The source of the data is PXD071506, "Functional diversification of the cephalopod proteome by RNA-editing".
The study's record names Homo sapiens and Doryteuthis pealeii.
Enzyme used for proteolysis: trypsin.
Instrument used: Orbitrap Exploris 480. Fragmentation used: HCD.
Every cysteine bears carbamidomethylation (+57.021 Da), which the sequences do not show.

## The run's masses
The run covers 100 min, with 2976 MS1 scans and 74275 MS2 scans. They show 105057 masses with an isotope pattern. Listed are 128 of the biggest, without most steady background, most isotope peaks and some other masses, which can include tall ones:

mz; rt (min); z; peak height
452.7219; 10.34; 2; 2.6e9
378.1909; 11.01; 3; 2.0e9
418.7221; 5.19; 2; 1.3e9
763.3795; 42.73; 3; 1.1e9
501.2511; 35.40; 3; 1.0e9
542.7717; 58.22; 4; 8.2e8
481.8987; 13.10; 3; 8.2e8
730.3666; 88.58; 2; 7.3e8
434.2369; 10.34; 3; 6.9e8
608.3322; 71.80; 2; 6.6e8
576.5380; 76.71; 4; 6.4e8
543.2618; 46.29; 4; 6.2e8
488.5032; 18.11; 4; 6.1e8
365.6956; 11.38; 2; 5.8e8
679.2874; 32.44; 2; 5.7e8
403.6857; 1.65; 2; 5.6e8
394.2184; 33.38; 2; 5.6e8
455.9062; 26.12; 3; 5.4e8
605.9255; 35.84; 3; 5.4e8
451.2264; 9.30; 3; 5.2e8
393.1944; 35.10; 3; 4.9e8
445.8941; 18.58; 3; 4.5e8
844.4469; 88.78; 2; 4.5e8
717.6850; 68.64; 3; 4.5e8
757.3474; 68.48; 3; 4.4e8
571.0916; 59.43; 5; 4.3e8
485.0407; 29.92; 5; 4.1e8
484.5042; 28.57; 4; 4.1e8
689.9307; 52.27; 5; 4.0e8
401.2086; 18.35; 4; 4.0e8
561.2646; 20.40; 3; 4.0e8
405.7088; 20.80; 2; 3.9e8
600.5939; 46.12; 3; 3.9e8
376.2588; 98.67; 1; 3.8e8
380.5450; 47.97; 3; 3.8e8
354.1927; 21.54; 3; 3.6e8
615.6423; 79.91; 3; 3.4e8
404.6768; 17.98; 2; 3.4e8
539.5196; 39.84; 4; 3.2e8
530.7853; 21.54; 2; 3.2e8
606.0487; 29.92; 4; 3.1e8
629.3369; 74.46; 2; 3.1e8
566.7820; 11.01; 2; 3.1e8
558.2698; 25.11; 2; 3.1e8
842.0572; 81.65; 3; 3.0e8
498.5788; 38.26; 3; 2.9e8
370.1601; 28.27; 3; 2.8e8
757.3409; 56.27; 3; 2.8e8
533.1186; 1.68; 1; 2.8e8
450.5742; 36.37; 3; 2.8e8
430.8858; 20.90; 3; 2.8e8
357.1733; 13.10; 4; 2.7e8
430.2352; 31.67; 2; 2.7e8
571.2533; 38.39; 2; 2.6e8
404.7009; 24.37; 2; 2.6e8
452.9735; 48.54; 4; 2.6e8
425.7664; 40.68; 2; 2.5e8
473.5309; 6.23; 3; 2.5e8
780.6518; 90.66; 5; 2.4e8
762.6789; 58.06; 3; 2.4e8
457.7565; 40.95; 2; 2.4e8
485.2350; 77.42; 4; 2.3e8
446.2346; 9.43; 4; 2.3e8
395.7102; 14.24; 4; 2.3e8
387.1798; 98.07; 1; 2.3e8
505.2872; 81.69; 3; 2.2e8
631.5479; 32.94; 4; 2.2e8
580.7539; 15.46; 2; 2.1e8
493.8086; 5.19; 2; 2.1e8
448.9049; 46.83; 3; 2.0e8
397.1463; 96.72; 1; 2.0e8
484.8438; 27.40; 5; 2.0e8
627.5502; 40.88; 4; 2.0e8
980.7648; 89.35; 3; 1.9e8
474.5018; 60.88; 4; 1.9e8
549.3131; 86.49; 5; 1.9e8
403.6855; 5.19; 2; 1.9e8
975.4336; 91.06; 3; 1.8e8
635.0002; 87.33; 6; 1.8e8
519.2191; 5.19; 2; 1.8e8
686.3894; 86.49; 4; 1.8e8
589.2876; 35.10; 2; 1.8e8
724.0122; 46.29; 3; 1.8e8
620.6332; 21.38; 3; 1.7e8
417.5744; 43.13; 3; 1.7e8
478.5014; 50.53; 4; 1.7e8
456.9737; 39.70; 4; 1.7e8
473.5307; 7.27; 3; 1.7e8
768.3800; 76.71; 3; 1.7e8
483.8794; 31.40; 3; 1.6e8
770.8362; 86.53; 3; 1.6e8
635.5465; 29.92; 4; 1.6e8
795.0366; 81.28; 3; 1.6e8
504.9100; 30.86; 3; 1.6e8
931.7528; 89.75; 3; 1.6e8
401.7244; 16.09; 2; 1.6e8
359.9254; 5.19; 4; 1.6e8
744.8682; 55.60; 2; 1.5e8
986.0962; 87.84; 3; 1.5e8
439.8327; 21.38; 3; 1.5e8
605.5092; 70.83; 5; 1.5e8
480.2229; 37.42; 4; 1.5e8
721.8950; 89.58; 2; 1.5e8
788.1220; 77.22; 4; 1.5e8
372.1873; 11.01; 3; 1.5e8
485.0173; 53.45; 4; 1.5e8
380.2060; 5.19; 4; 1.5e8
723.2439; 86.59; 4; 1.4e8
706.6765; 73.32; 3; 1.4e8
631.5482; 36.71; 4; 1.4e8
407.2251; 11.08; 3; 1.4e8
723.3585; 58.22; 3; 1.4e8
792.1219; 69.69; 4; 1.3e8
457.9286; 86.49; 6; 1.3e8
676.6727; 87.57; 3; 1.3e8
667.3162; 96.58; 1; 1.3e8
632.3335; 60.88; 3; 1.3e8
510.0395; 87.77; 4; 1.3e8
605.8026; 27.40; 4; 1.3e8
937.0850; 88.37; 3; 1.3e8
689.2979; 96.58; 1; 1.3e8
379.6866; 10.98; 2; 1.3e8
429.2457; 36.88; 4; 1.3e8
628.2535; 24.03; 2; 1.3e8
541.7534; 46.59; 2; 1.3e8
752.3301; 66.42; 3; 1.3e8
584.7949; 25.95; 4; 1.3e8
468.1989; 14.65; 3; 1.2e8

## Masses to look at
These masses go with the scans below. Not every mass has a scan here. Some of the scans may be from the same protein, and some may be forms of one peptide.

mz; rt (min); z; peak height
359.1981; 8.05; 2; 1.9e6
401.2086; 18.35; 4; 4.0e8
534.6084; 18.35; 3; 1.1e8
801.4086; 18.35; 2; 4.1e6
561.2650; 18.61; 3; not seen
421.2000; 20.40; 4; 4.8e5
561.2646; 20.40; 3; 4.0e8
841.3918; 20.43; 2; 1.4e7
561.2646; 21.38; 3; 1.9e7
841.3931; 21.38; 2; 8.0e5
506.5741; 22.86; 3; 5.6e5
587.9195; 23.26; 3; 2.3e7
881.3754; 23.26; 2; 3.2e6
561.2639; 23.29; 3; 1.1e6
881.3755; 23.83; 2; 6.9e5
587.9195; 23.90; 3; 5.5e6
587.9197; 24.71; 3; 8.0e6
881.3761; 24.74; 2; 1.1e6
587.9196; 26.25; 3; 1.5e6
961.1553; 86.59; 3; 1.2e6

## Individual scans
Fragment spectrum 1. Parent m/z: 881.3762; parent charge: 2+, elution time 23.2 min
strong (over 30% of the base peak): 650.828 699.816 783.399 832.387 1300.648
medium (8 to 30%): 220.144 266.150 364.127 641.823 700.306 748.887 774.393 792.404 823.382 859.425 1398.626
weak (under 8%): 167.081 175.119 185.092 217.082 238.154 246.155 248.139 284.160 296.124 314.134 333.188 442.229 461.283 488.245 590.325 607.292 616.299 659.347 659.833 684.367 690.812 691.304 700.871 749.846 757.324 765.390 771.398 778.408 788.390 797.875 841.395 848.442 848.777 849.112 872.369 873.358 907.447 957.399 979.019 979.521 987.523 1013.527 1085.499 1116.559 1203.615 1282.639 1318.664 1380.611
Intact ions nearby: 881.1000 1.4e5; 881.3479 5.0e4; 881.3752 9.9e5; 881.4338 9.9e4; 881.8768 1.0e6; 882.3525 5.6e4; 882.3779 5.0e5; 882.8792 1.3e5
Possible sequences:
#1 S[Phospho]PVPSEKAES[Phospho]EKSAR (99%)
From: Neurofilament protein (NF220, Q25388, Doryteuthis pealeii)
Identified fragments:
b2-98: 167.081
y1: 175.119
PS internal: 185.092
SE internal: 217.082
y2: 246.155
b3-98: 266.150
VPS internal: 284.160
PSE-18 internal: 296.124
PSE internal: 314.134
y3: 333.188
b3: 364.127
PSEK internal: 442.229
y4: 461.283
y5: 590.325
y12-98^2: 650.828
y6-98: 659.347
y12-18^2: 690.812
y12-17^2: 691.304
y12^2: 699.816
y14-98^2: 748.887
y6: 757.324
b8-98: 778.408
y7-98: 788.390
y14^2: 797.875
precursor-98^2: 832.387
y8-98: 859.425
precursor-18^2: 872.369
b9-98: 907.447
y8: 957.399
y9-98: 987.523
y9: 1085.499
y10-98: 1116.559
y12-98: 1300.648
y12-18: 1380.611
y12: 1398.626

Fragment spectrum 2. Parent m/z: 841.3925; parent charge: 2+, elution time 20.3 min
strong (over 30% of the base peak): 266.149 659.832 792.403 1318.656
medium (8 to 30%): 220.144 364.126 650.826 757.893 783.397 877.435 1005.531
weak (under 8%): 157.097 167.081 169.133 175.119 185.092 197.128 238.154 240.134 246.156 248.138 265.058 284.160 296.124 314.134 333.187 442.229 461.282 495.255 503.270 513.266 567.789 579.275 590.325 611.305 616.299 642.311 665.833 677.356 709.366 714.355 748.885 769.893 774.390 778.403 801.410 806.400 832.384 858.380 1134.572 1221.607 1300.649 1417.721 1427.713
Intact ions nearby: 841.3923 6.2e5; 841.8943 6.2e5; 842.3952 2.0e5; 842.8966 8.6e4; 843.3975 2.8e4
Compared with scan 1, the neutral mass is about 79.97 Da lighter. The peaks in common include scan 1's b3, y1, y2, y3, y4 and y5. Shifted by that mass, divided by the ion's charge: scan 1's y6 to 677.356, y8 to 877.435, y9 to 1005.531, y12 to 1318.656, y12^2 to 659.832.
Possible sequences:
#1 S[Phospho]PVPSEKAESEKSAR (99%)
From: Neurofilament protein (NF220, Q25388, Doryteuthis pealeii)
Identified fragments:
PS-28 internal: 157.097
b2-98: 167.081
PV-28 internal: 169.133
y1: 175.119
PS internal: 185.092
PV internal: 197.128
y2: 246.156
b2: 265.058
b3-98: 266.149
VPS internal: 284.160
PSE-18 internal: 296.124
PSE internal: 314.134
y3: 333.187
b3: 364.126
PSEK internal: 442.229
y4: 461.282
y9^2: 503.270
PSEKA internal: 513.266
y10^2: 567.789
b6-98: 579.275
y5: 590.325
y11^2: 611.305
PSEKAE internal: 642.311
y12-18^2: 650.826
y12^2: 659.832
y6: 677.356
y13^2: 709.366
y14-18^2: 748.885
y14^2: 757.893
b8-98: 778.403
precursor-98^2: 792.403
y7: 806.400
precursor-18^2: 832.384
b8-18: 858.380
y8: 877.435
y9: 1005.531
y10: 1134.572
y11: 1221.607
y12-18: 1300.649
y12: 1318.656
y13: 1417.721

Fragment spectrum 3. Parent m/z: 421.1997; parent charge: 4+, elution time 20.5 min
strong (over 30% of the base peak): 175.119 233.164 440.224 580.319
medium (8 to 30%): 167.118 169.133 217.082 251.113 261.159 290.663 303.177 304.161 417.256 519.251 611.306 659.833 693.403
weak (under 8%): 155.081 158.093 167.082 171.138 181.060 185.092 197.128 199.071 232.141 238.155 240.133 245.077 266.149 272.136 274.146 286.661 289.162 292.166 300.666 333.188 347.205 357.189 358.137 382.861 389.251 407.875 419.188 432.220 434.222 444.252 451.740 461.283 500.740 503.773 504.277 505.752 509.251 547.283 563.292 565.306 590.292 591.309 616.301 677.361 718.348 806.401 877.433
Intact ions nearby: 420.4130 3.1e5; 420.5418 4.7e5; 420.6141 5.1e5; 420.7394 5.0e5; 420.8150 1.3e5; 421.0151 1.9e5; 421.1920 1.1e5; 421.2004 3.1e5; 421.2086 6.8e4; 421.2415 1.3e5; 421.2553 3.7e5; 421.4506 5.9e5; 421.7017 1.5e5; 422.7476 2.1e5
The same neutral mass as scan 2, at another charge and at about the same time. Shared peaks include scan 2's y1, y3, y4, y6, y7, y8, y11^2 and y12^2.
Possible sequences:
#1 S[Phospho]PVPSEKAESEKSAR (99%)
From: Neurofilament protein (NF220, Q25388, Doryteuthis pealeii)
Identified fragments:
y1-17: 158.093
b2-98: 167.082
y1: 175.119
b3-98: 266.149
y5-18^2: 286.661
y3: 333.188
y11^3: 407.875
y12^3: 440.224
y4-17: 444.252
y4: 461.283
y11^2: 611.306
y12^2: 659.833
y6: 677.361
y7: 806.401
y8: 877.433

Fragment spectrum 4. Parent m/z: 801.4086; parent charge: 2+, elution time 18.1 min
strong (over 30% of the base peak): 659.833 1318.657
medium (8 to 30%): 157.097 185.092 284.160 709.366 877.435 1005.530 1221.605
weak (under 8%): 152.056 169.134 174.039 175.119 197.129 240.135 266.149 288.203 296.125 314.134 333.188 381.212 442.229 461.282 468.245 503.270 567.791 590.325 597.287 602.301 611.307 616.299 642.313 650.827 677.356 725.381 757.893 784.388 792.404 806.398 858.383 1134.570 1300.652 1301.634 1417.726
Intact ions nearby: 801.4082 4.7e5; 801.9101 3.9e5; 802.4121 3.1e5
Compared with scan 3, this peptide measures about 79.97 Da lighter. Recurring here: scan 3's y1, y3, y4, y6, y7, y8, y11^2 and y12^2.
Possible sequences:
#1 SPVPSEKAESEKSAR (99%)
From: Neurofilament protein (NF220, Q25388, Doryteuthis pealeii)
Identified fragments:
a2: 157.097
PV-28 internal: 169.134
y1: 175.119
b2: 185.092
PV internal: 197.129
b3-18: 266.149
b3: 284.160
PSE-18 internal: 296.125
PSE internal: 314.134
y3: 333.188
b4: 381.212
PSEK internal: 442.229
y4: 461.282
b5: 468.245
y9^2: 503.270
y10^2: 567.791
y5: 590.325
b6: 597.287
y11-18^2: 602.301
y11^2: 611.307
y12-18^2: 650.827
y12^2: 659.833
y6: 677.356
y13^2: 709.366
b7: 725.381
y14^2: 757.893
precursor-18^2: 792.404
y7: 806.398
y8: 877.435
y9: 1005.530
y10: 1134.570
y11: 1221.605
y12-18: 1300.652
y12-17: 1301.634
y12: 1318.657
y13: 1417.726

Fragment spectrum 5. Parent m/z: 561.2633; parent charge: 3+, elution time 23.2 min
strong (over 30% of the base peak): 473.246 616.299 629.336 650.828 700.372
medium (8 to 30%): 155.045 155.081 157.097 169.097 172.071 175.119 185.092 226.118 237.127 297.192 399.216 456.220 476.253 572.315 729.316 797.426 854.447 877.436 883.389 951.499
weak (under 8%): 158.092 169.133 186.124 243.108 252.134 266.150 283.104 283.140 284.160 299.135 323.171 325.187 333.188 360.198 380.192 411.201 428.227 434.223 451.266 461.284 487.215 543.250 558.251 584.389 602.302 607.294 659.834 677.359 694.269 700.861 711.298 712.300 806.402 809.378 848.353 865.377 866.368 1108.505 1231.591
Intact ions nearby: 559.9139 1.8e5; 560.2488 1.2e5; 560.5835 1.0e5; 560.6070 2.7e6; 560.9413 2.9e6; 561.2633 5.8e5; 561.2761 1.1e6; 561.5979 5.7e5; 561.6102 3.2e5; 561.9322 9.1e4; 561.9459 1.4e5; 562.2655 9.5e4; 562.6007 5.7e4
The same neutral mass as scan 3, in a different charge state, but 3 min later. A modification may sit on another residue here, which would move the fragments between the two sites. Shared peaks include that scan's y1, y3, y4, y6, y7 and y8.
Possible sequences:
#1 SPVPS[Phospho]EKAESEKSAR (99%)
From: Neurofilament protein (NF220, Q25388, Doryteuthis pealeii)
Identified fragments:
a2: 157.097
y1-17: 158.092
y1: 175.119
b2: 185.092
b3-18: 266.150
b3: 284.160
y3: 333.188
y4: 461.284
y5-18: 572.315
y11-98^2: 602.302
y12-98^2: 650.828
y6: 677.359
y7: 806.402
y8: 877.436

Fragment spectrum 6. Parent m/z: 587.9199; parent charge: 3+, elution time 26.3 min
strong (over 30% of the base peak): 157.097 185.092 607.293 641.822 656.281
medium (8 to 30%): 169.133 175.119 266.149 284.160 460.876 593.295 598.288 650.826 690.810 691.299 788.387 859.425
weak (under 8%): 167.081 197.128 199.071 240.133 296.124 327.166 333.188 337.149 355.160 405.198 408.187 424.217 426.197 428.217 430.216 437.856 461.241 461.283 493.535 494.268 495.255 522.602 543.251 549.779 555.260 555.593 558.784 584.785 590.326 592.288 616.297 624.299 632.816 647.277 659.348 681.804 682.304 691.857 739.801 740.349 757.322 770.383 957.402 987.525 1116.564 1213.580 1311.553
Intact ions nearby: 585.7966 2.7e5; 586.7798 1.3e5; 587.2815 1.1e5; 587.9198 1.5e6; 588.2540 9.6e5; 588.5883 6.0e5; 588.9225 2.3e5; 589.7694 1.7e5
Same neutral mass as scan 1, at another charge, but 3 min later. A modification may sit on another residue here, which would move the fragments between the two sites. Shared peaks include that scan's y1, y3, y4, y5, y6 and y8.
Possible sequences:
#1 SPVPS[Phospho]EKAES[Phospho]EKSAR (99%)
From: Neurofilament protein (NF220, Q25388, Doryteuthis pealeii)
Identified fragments:
a2: 157.097
b2-18: 167.081
PV-28 internal: 169.133
y1: 175.119
b2: 185.092
PV internal: 197.128
b3-18: 266.149
b3: 284.160
y3: 333.188
y8-98^2: 430.216
y4: 461.283
y12^3: 493.535
y9-98^2: 494.268
y9^2: 543.251
precursor-98^3: 555.260
precursor-98^3 isotope: 555.593
y10-98^2: 558.784
y5: 590.326
y6-98: 659.348
y12-98^2: 690.810
y12^2: 739.801
y13-98^2: 740.349
y6: 757.322
y7-98: 788.387
y8-98: 859.425
y8: 957.402
y9-98: 987.525
y10-98: 1116.564

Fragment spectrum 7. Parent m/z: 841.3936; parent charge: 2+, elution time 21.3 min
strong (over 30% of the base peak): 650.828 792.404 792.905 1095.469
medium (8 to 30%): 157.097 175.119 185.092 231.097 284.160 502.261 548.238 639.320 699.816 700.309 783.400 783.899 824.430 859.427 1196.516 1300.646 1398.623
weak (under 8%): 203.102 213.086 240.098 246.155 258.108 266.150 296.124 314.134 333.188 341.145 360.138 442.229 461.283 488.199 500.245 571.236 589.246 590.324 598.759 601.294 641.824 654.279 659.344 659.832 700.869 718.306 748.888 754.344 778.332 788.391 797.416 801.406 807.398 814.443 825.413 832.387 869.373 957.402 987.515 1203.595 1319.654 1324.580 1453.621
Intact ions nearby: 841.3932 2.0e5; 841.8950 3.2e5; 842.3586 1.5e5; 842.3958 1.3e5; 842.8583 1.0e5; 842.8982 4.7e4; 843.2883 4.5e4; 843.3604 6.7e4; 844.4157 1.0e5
The same precursor as scan 2. A modification may sit on another residue here, which would move the fragments between the two sites. Shared peaks include scan 2's y1, y2, y3, y4 and y5.
Possible sequences:
#1 SPVPSEKAES[Phospho]EKSAR (99%)
From: Neurofilament protein (NF220, Q25388, Doryteuthis pealeii)
Identified fragments:
a2: 157.097
y1: 175.119
b2: 185.092
y2: 246.155
b3-18: 266.150
b3: 284.160
PSE-18 internal: 296.124
PSE internal: 314.134
y3: 333.188
PSEK internal: 442.229
y4: 461.283
y5: 590.324
y12-98^2: 650.828
y6-98: 659.344
y12^2: 699.816
y14-98^2: 748.888
b14^2: 754.344
y7-98: 788.391
precursor-98^2: 792.404
precursor-98^2 isotope: 792.905
precursor-18^2: 832.387
y8-98: 859.427
y8: 957.402
y9-98: 987.515
y11-98: 1203.595
y12-98: 1300.646
y12: 1398.623

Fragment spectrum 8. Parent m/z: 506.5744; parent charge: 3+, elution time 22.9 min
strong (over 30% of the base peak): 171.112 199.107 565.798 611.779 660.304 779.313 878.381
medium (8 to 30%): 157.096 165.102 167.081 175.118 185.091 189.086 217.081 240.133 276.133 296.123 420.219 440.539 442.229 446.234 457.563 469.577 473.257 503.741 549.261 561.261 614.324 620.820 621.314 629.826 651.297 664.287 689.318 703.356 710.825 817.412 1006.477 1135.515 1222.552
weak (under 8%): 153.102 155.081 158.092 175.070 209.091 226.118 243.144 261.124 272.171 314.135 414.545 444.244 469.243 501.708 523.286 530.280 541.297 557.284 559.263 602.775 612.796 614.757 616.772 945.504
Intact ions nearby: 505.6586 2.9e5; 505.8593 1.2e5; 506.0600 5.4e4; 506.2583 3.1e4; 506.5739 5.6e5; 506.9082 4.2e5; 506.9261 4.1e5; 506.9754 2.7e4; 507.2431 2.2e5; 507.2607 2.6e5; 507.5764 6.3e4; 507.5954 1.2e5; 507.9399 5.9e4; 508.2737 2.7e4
Possible sequences:
#1 PTPSEKVDDESSAR (99%)
From: Neurofilament protein (NF220, Q25388, Doryteuthis pealeii)
Identified fragments:
PS-28 internal: 157.096
y1-17: 158.092
PS-18 internal: 167.081
a2: 171.112
SS internal: 175.070
y1: 175.118
PS internal: 185.091
SE-28 internal: 189.086
b2: 199.107
SE internal: 217.081
PSE-18 internal: 296.123
PSE internal: 314.135
y4: 420.219
y12^3: 440.539
PSEK internal: 442.229
SEKV internal: 444.244
y9^2: 503.741
PSEKV internal: 541.297
y5: 549.261
y10-18^2: 559.263
y11-18^2: 602.775
y11^2: 611.779
y12-18^2: 651.297
y12^2: 660.304
y6: 664.287
y13^2: 710.825
y7: 779.313
y8: 878.381
y9: 1006.477
y10: 1135.515
y11: 1222.552

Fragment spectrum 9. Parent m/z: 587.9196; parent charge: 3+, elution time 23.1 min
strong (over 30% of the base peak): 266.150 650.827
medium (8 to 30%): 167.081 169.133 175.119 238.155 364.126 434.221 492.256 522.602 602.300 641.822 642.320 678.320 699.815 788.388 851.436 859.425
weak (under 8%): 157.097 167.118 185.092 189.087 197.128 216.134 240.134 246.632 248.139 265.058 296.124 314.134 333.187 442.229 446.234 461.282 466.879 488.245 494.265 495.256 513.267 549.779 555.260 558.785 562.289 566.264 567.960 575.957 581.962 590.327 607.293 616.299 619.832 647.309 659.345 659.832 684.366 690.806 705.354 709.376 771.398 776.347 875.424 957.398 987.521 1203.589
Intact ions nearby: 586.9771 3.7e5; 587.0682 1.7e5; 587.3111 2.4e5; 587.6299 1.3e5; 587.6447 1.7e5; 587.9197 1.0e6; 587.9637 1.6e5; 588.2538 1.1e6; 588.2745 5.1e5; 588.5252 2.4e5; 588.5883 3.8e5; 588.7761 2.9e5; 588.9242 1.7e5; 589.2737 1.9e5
The same neutral mass as scan 1, in a different charge state and at about the same time. The peaks in common include that scan's b3, y1, y3, y4, y5, y8 and y12^2.
Possible sequences:
#1 S[Phospho]PVPSEKAES[Phospho]EKSAR (99%)
From: Neurofilament protein (NF220, Q25388, Doryteuthis pealeii)
Identified fragments:
PS-28 internal: 157.097
b2-98: 167.081
PV-28 internal: 169.133
y1: 175.119
PS internal: 185.092
PV internal: 197.128
KS internal: 216.134
b2: 265.058
b3-98: 266.150
PSE-18 internal: 296.124
PSE internal: 314.134
y3: 333.187
b3: 364.126
PSEK internal: 442.229
y4: 461.282
y12^3: 466.879
y9-98^2: 494.265
PSEKA internal: 513.267
precursor-98^3: 555.260
y10-98^2: 558.785
y5: 590.327
y11-98^2: 602.300
y12-98^2: 650.827
y6-98: 659.345
y12-18^2: 690.806
y12^2: 699.815
y7-98: 788.388
y8-98: 859.425
y8: 957.398
y9-98: 987.521
y11-98: 1203.589

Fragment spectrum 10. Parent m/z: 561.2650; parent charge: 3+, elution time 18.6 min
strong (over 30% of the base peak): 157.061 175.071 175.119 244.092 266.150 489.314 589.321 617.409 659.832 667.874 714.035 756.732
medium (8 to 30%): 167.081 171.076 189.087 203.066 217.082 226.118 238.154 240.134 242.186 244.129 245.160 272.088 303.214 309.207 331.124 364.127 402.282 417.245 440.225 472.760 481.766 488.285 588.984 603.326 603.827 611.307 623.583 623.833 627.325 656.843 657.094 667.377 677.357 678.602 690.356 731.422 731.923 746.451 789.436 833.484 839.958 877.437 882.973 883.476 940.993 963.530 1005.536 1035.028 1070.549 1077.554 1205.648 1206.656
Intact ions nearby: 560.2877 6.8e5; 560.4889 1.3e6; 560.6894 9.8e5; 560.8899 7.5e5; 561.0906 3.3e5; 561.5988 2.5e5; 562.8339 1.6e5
Same neutral mass as scan 2, at another charge, but 2 min earlier. The peaks in common include scan 2's b3, y1, y6, y8, y9, y11^2 and y12^2.
Possible sequences:
#1 S[Phospho]PVPSEKAESEKSAR (99%)
From: Neurofilament protein (NF220, Q25388, Doryteuthis pealeii)
Identified fragments:
b2-98: 167.081
y1: 175.119
b3-98: 266.150
b3: 364.127
y12^3: 440.225
y11^2: 611.307
y12^2: 659.832
y6: 677.357
y8: 877.437
y9: 1005.536

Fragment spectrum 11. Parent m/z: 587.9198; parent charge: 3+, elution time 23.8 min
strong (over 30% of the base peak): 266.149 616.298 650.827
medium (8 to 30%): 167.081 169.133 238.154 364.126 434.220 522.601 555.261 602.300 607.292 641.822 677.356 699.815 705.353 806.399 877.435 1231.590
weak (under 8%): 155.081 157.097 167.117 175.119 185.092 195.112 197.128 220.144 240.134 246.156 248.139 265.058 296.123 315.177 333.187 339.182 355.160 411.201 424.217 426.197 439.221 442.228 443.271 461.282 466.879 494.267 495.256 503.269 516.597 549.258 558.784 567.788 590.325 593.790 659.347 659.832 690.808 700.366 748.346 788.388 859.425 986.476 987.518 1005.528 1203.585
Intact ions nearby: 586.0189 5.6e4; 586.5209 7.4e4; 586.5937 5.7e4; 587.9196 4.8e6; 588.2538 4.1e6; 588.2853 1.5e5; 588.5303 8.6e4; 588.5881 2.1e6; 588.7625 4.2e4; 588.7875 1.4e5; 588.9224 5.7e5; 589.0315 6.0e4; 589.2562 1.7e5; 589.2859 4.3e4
The same neutral mass as scan 1, in a different charge state. A modification may sit on another residue here, which would move the fragments between the two sites. The peaks in common include that scan's b3, y1, y2, y3, y4, y5 and y12^2.
Possible sequences:
#1 S[Phospho]PVPS[Phospho]EKAESEKSAR (99%)
From: Neurofilament protein (NF220, Q25388, Doryteuthis pealeii)
Identified fragments:
b2-98: 167.081
PV-28 internal: 169.133
y1: 175.119
PV internal: 197.128
y2: 246.156
b2: 265.058
b3-98: 266.149
y3-18: 315.177
y3: 333.187
y6^2: 339.182
b3: 364.126
y8^2: 439.221
y4-18: 443.271
y4: 461.282
y12^3: 466.879
y9-18^2: 494.267
y9^2: 503.269
precursor-98^3: 555.261
y10-18^2: 558.784
y10^2: 567.788
y5: 590.325
y11-98^2: 602.300
y12-98^2: 650.827
y6-18: 659.347
y6: 677.356
y12-18^2: 690.808
y12^2: 699.815
y13-98^2: 700.366
y7-18: 788.388
y7: 806.399
y8-18: 859.425
y8: 877.435
y9-18: 987.518
y9: 1005.528
y11-98: 1203.585

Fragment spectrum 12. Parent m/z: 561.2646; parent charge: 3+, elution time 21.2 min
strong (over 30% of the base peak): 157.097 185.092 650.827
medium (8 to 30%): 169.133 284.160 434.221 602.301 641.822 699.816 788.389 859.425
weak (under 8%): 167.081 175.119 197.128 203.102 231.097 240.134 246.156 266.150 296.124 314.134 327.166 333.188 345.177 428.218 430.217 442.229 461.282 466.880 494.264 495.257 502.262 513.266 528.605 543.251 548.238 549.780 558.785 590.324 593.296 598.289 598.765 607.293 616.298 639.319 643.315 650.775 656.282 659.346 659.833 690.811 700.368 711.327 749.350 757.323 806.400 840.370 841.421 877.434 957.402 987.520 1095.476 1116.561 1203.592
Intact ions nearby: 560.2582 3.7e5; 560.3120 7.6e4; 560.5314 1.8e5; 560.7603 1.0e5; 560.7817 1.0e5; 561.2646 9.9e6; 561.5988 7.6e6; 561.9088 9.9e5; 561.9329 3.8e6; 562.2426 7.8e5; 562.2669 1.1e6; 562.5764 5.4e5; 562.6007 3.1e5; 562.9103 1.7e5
Same neutral mass as scan 7, at another charge and at about the same time. The peaks in common include that scan's b3, y1, y2, y3, y4, y5, y8 and y12^2.
Possible sequences:
#1 SPVPSEKAES[Phospho]EKSAR (99%)
From: Neurofilament protein (NF220, Q25388, Doryteuthis pealeii)
Identified fragments:
a2: 157.097
b2-18: 167.081
PV-28 internal: 169.133
y1: 175.119
b2: 185.092
PV internal: 197.128
y2: 246.156
b3-18: 266.150
b3: 284.160
PSE-18 internal: 296.124
PSE internal: 314.134
SEK-18 internal: 327.166
y3: 333.188
SEK internal: 345.177
y8-98^2: 430.217
PSEK internal: 442.229
y4: 461.282
y12^3: 466.880
y9-98^2: 494.264
PSEKA internal: 513.266
precursor-98^3: 528.605
y9^2: 543.251
y10-98^2: 558.785
y5: 590.324
y10-18^2: 598.765
y11-98^2: 602.301
y12-98^2: 650.827
y6-98: 659.346
y12-18^2: 690.811
y12^2: 699.816
y13-98^2: 700.368
y13^2: 749.350
y6: 757.323
y7-98: 788.389
y8-98: 859.425
y8: 957.402
y9-98: 987.520
y10-98: 1116.561
y11-98: 1203.592

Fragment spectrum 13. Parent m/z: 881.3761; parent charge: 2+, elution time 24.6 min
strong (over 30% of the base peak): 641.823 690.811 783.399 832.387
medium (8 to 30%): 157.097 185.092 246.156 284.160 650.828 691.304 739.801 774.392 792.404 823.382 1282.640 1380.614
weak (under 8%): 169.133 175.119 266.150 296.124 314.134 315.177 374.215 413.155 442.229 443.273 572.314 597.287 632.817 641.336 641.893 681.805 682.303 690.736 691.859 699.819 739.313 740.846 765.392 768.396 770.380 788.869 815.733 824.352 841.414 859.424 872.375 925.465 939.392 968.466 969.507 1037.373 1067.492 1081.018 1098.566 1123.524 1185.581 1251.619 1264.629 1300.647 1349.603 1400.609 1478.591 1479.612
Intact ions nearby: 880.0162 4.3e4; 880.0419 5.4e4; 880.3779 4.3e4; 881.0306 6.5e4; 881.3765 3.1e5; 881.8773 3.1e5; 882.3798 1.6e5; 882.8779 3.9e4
The same neutral mass as scan 6, at another charge, but 2 min earlier. A modification may sit on another residue here, which would move the fragments between the two sites. Recurring here: scan 6's b2, b3, y1 and y12^2.
Possible sequences:
#1 SPVPSEKAES[Phospho]EKS[Phospho]AR (99%)
From: Neurofilament protein (NF220, Q25388, Doryteuthis pealeii)
Identified fragments:
a2: 157.097
y1: 175.119
b2: 185.092
y2: 246.156
b3-18: 266.150
b3: 284.160
PSE-18 internal: 296.124
PSE internal: 314.134
y3-98: 315.177
y3: 413.155
PSEK internal: 442.229
y4-98: 443.273
y5-98: 572.314
b6: 597.287
y12-98^2: 690.811
y6-98: 739.313
y12^2: 739.801
y14-98^2: 788.869
precursor-98^2: 832.387
precursor-18^2: 872.375
b9: 925.465
y8-98: 939.392
y8: 1037.373
y9-98: 1067.492
b11-98: 1123.524
b12-98: 1251.619
b12: 1349.603
y12-98: 1380.614
y12: 1478.591

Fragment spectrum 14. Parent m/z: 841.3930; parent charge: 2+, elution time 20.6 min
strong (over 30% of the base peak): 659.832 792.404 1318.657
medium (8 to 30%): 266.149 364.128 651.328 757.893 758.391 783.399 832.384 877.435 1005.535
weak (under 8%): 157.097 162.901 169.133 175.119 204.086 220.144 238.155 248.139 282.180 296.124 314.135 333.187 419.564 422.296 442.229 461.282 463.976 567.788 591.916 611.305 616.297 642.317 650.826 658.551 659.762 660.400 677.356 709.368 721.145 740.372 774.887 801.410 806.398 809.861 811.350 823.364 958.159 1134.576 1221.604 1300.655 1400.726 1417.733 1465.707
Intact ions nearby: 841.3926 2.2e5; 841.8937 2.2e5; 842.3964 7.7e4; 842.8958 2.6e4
Same neutral mass as scan 12, in a different charge state. A modification may sit on another residue here, which would move the fragments between the two sites. Shared peaks include that scan's y1, y3 and y4.
Possible sequences:
#1 S[Phospho]PVPSEKAESEKSAR (99%)
From: Neurofilament protein (NF220, Q25388, Doryteuthis pealeii)
Identified fragments:
y1: 175.119
b3-98: 266.149
PSE-18 internal: 296.124
PSE internal: 314.135
y3: 333.187
b3: 364.128
PSEK internal: 442.229
y4: 461.282
y10^2: 567.788
y11^2: 611.305
y12-18^2: 650.826
y12^2: 659.832
y6: 677.356
y13^2: 709.368
y14^2: 757.893
y14^2 isotope: 758.391
precursor-98^2: 792.404
y7: 806.398
precursor-18^2: 832.384
y8: 877.435
y9: 1005.535
y10: 1134.576
y11: 1221.604
y12-18: 1300.655
y12: 1318.657
y13: 1417.733

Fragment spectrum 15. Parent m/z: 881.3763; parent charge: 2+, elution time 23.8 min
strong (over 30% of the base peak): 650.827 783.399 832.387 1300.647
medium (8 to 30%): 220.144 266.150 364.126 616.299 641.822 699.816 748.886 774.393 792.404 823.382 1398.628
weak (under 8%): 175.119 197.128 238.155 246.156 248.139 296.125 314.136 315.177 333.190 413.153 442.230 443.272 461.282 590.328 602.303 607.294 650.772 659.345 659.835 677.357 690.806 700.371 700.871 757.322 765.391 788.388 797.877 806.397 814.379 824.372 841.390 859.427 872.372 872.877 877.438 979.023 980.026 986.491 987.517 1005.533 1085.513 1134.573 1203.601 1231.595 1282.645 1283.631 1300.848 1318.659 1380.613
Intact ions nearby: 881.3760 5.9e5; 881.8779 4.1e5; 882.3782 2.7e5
The same neutral mass as scan 6, at another charge, but 2 min earlier. A modification may sit on another residue here, which would move the fragments between the two sites. Shared peaks include scan 6's y1, y3, y4 and y5.
Possible sequences:
#1 S[Phospho]PVPS[Phospho]EKAESEKSAR (99%)
From: Neurofilament protein (NF220, Q25388, Doryteuthis pealeii)
Identified fragments:
y1: 175.119
PV internal: 197.128
y2: 246.156
b3-98: 266.150
y3-18: 315.177
y3: 333.190
b3: 364.126
y4-18: 443.272
y4: 461.282
y5: 590.328
y11-98^2: 602.303
y12-98^2: 650.827
y6-18: 659.345
y6: 677.357
y12-18^2: 690.806
y12^2: 699.816
y14-98^2: 748.886
y7-18: 788.388
y14^2: 797.877
y7: 806.397
precursor-98^2: 832.387
y8-18: 859.427
precursor-18^2: 872.372
precursor-18^2 isotope: 872.877
y8: 877.438
y9-18: 987.517
y9: 1005.533
y10: 1134.573
y11-98: 1203.601
y12-98: 1300.647
y12-18: 1380.613
y12: 1398.628

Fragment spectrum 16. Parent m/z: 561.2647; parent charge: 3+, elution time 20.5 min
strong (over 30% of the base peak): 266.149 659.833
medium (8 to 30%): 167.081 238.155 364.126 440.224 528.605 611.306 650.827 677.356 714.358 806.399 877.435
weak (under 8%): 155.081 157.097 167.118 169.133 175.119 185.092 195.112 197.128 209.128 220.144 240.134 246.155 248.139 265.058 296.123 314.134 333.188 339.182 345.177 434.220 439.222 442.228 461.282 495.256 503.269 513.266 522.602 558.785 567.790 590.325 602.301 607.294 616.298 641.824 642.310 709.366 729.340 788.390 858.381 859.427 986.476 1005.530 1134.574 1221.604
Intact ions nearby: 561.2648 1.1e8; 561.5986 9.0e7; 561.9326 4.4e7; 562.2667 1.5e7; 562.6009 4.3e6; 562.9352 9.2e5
Same precursor as scan 12. A modification may sit on another residue here, which would move the fragments between the two sites. Recurring here: that scan's y1, y2, y3, y4 and y5.
Possible sequences:
#1 S[Phospho]PVPSEKAESEKSAR (99%)
From: Neurofilament protein (NF220, Q25388, Doryteuthis pealeii)
Identified fragments:
PS-28 internal: 157.097
b2-98: 167.081
PV-28 internal: 169.133
y1: 175.119
PS internal: 185.092
PV internal: 197.128
y2: 246.155
b2: 265.058
b3-98: 266.149
PSE-18 internal: 296.123
PSE internal: 314.134
y3: 333.188
y6^2: 339.182
SEK internal: 345.177
b3: 364.126
y8^2: 439.222
y12^3: 440.224
PSEK internal: 442.228
y4: 461.282
y9^2: 503.269
PSEKA internal: 513.266
precursor-98^3: 528.605
y10-18^2: 558.785
y10^2: 567.790
y5: 590.325
y11-18^2: 602.301
y11^2: 611.306
PSEKAE internal: 642.310
y12-18^2: 650.827
y12^2: 659.833
y6: 677.356
y13^2: 709.366
y7-18: 788.390
y7: 806.399
b8-18: 858.381
y8-18: 859.427
y8: 877.435
y9: 1005.530
y10: 1134.574
y11: 1221.604

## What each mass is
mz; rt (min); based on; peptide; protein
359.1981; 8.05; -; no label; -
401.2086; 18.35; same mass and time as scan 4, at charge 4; SPVPSEKAESEKSAR; NF220
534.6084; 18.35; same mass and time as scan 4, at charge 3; SPVPSEKAESEKSAR; NF220
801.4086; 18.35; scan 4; SPVPSEKAESEKSAR; NF220
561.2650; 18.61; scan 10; S[Phospho]PVPSEKAESEKSAR; NF220
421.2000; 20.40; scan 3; S[Phospho]PVPSEKAESEKSAR; NF220
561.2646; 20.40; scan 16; S[Phospho]PVPSEKAESEKSAR; NF220
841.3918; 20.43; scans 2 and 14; S[Phospho]PVPSEKAESEKSAR; NF220
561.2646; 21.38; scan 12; SPVPSEKAES[Phospho]EKSAR; NF220
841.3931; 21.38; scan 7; SPVPSEKAES[Phospho]EKSAR; NF220
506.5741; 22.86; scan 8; PTPSEKVDDESSAR; NF220
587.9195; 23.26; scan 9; S[Phospho]PVPSEKAES[Phospho]EKSAR; NF220
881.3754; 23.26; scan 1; S[Phospho]PVPSEKAES[Phospho]EKSAR; NF220
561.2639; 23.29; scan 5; SPVPS[Phospho]EKAESEKSAR; NF220
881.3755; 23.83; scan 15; S[Phospho]PVPS[Phospho]EKAESEKSAR; NF220
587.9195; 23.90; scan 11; S[Phospho]PVPS[Phospho]EKAESEKSAR; NF220
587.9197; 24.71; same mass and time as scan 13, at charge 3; SPVPSEKAES[Phospho]EKS[Phospho]AR; NF220
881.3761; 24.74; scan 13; SPVPSEKAES[Phospho]EKS[Phospho]AR; NF220
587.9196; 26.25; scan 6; SPVPS[Phospho]EKAES[Phospho]EKSAR; NF220
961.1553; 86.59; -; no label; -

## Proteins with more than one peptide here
- Scans 1, 2, 3, 4, 5, 6, 7, 8, 9, 10, 11, 12, 13, 14, 15 and 16: 2 peptides of Neurofilament protein (NF220, Q25388, Doryteuthis pealeii). These scans cover residues 859-872 and 921-935 of its 1200 residues.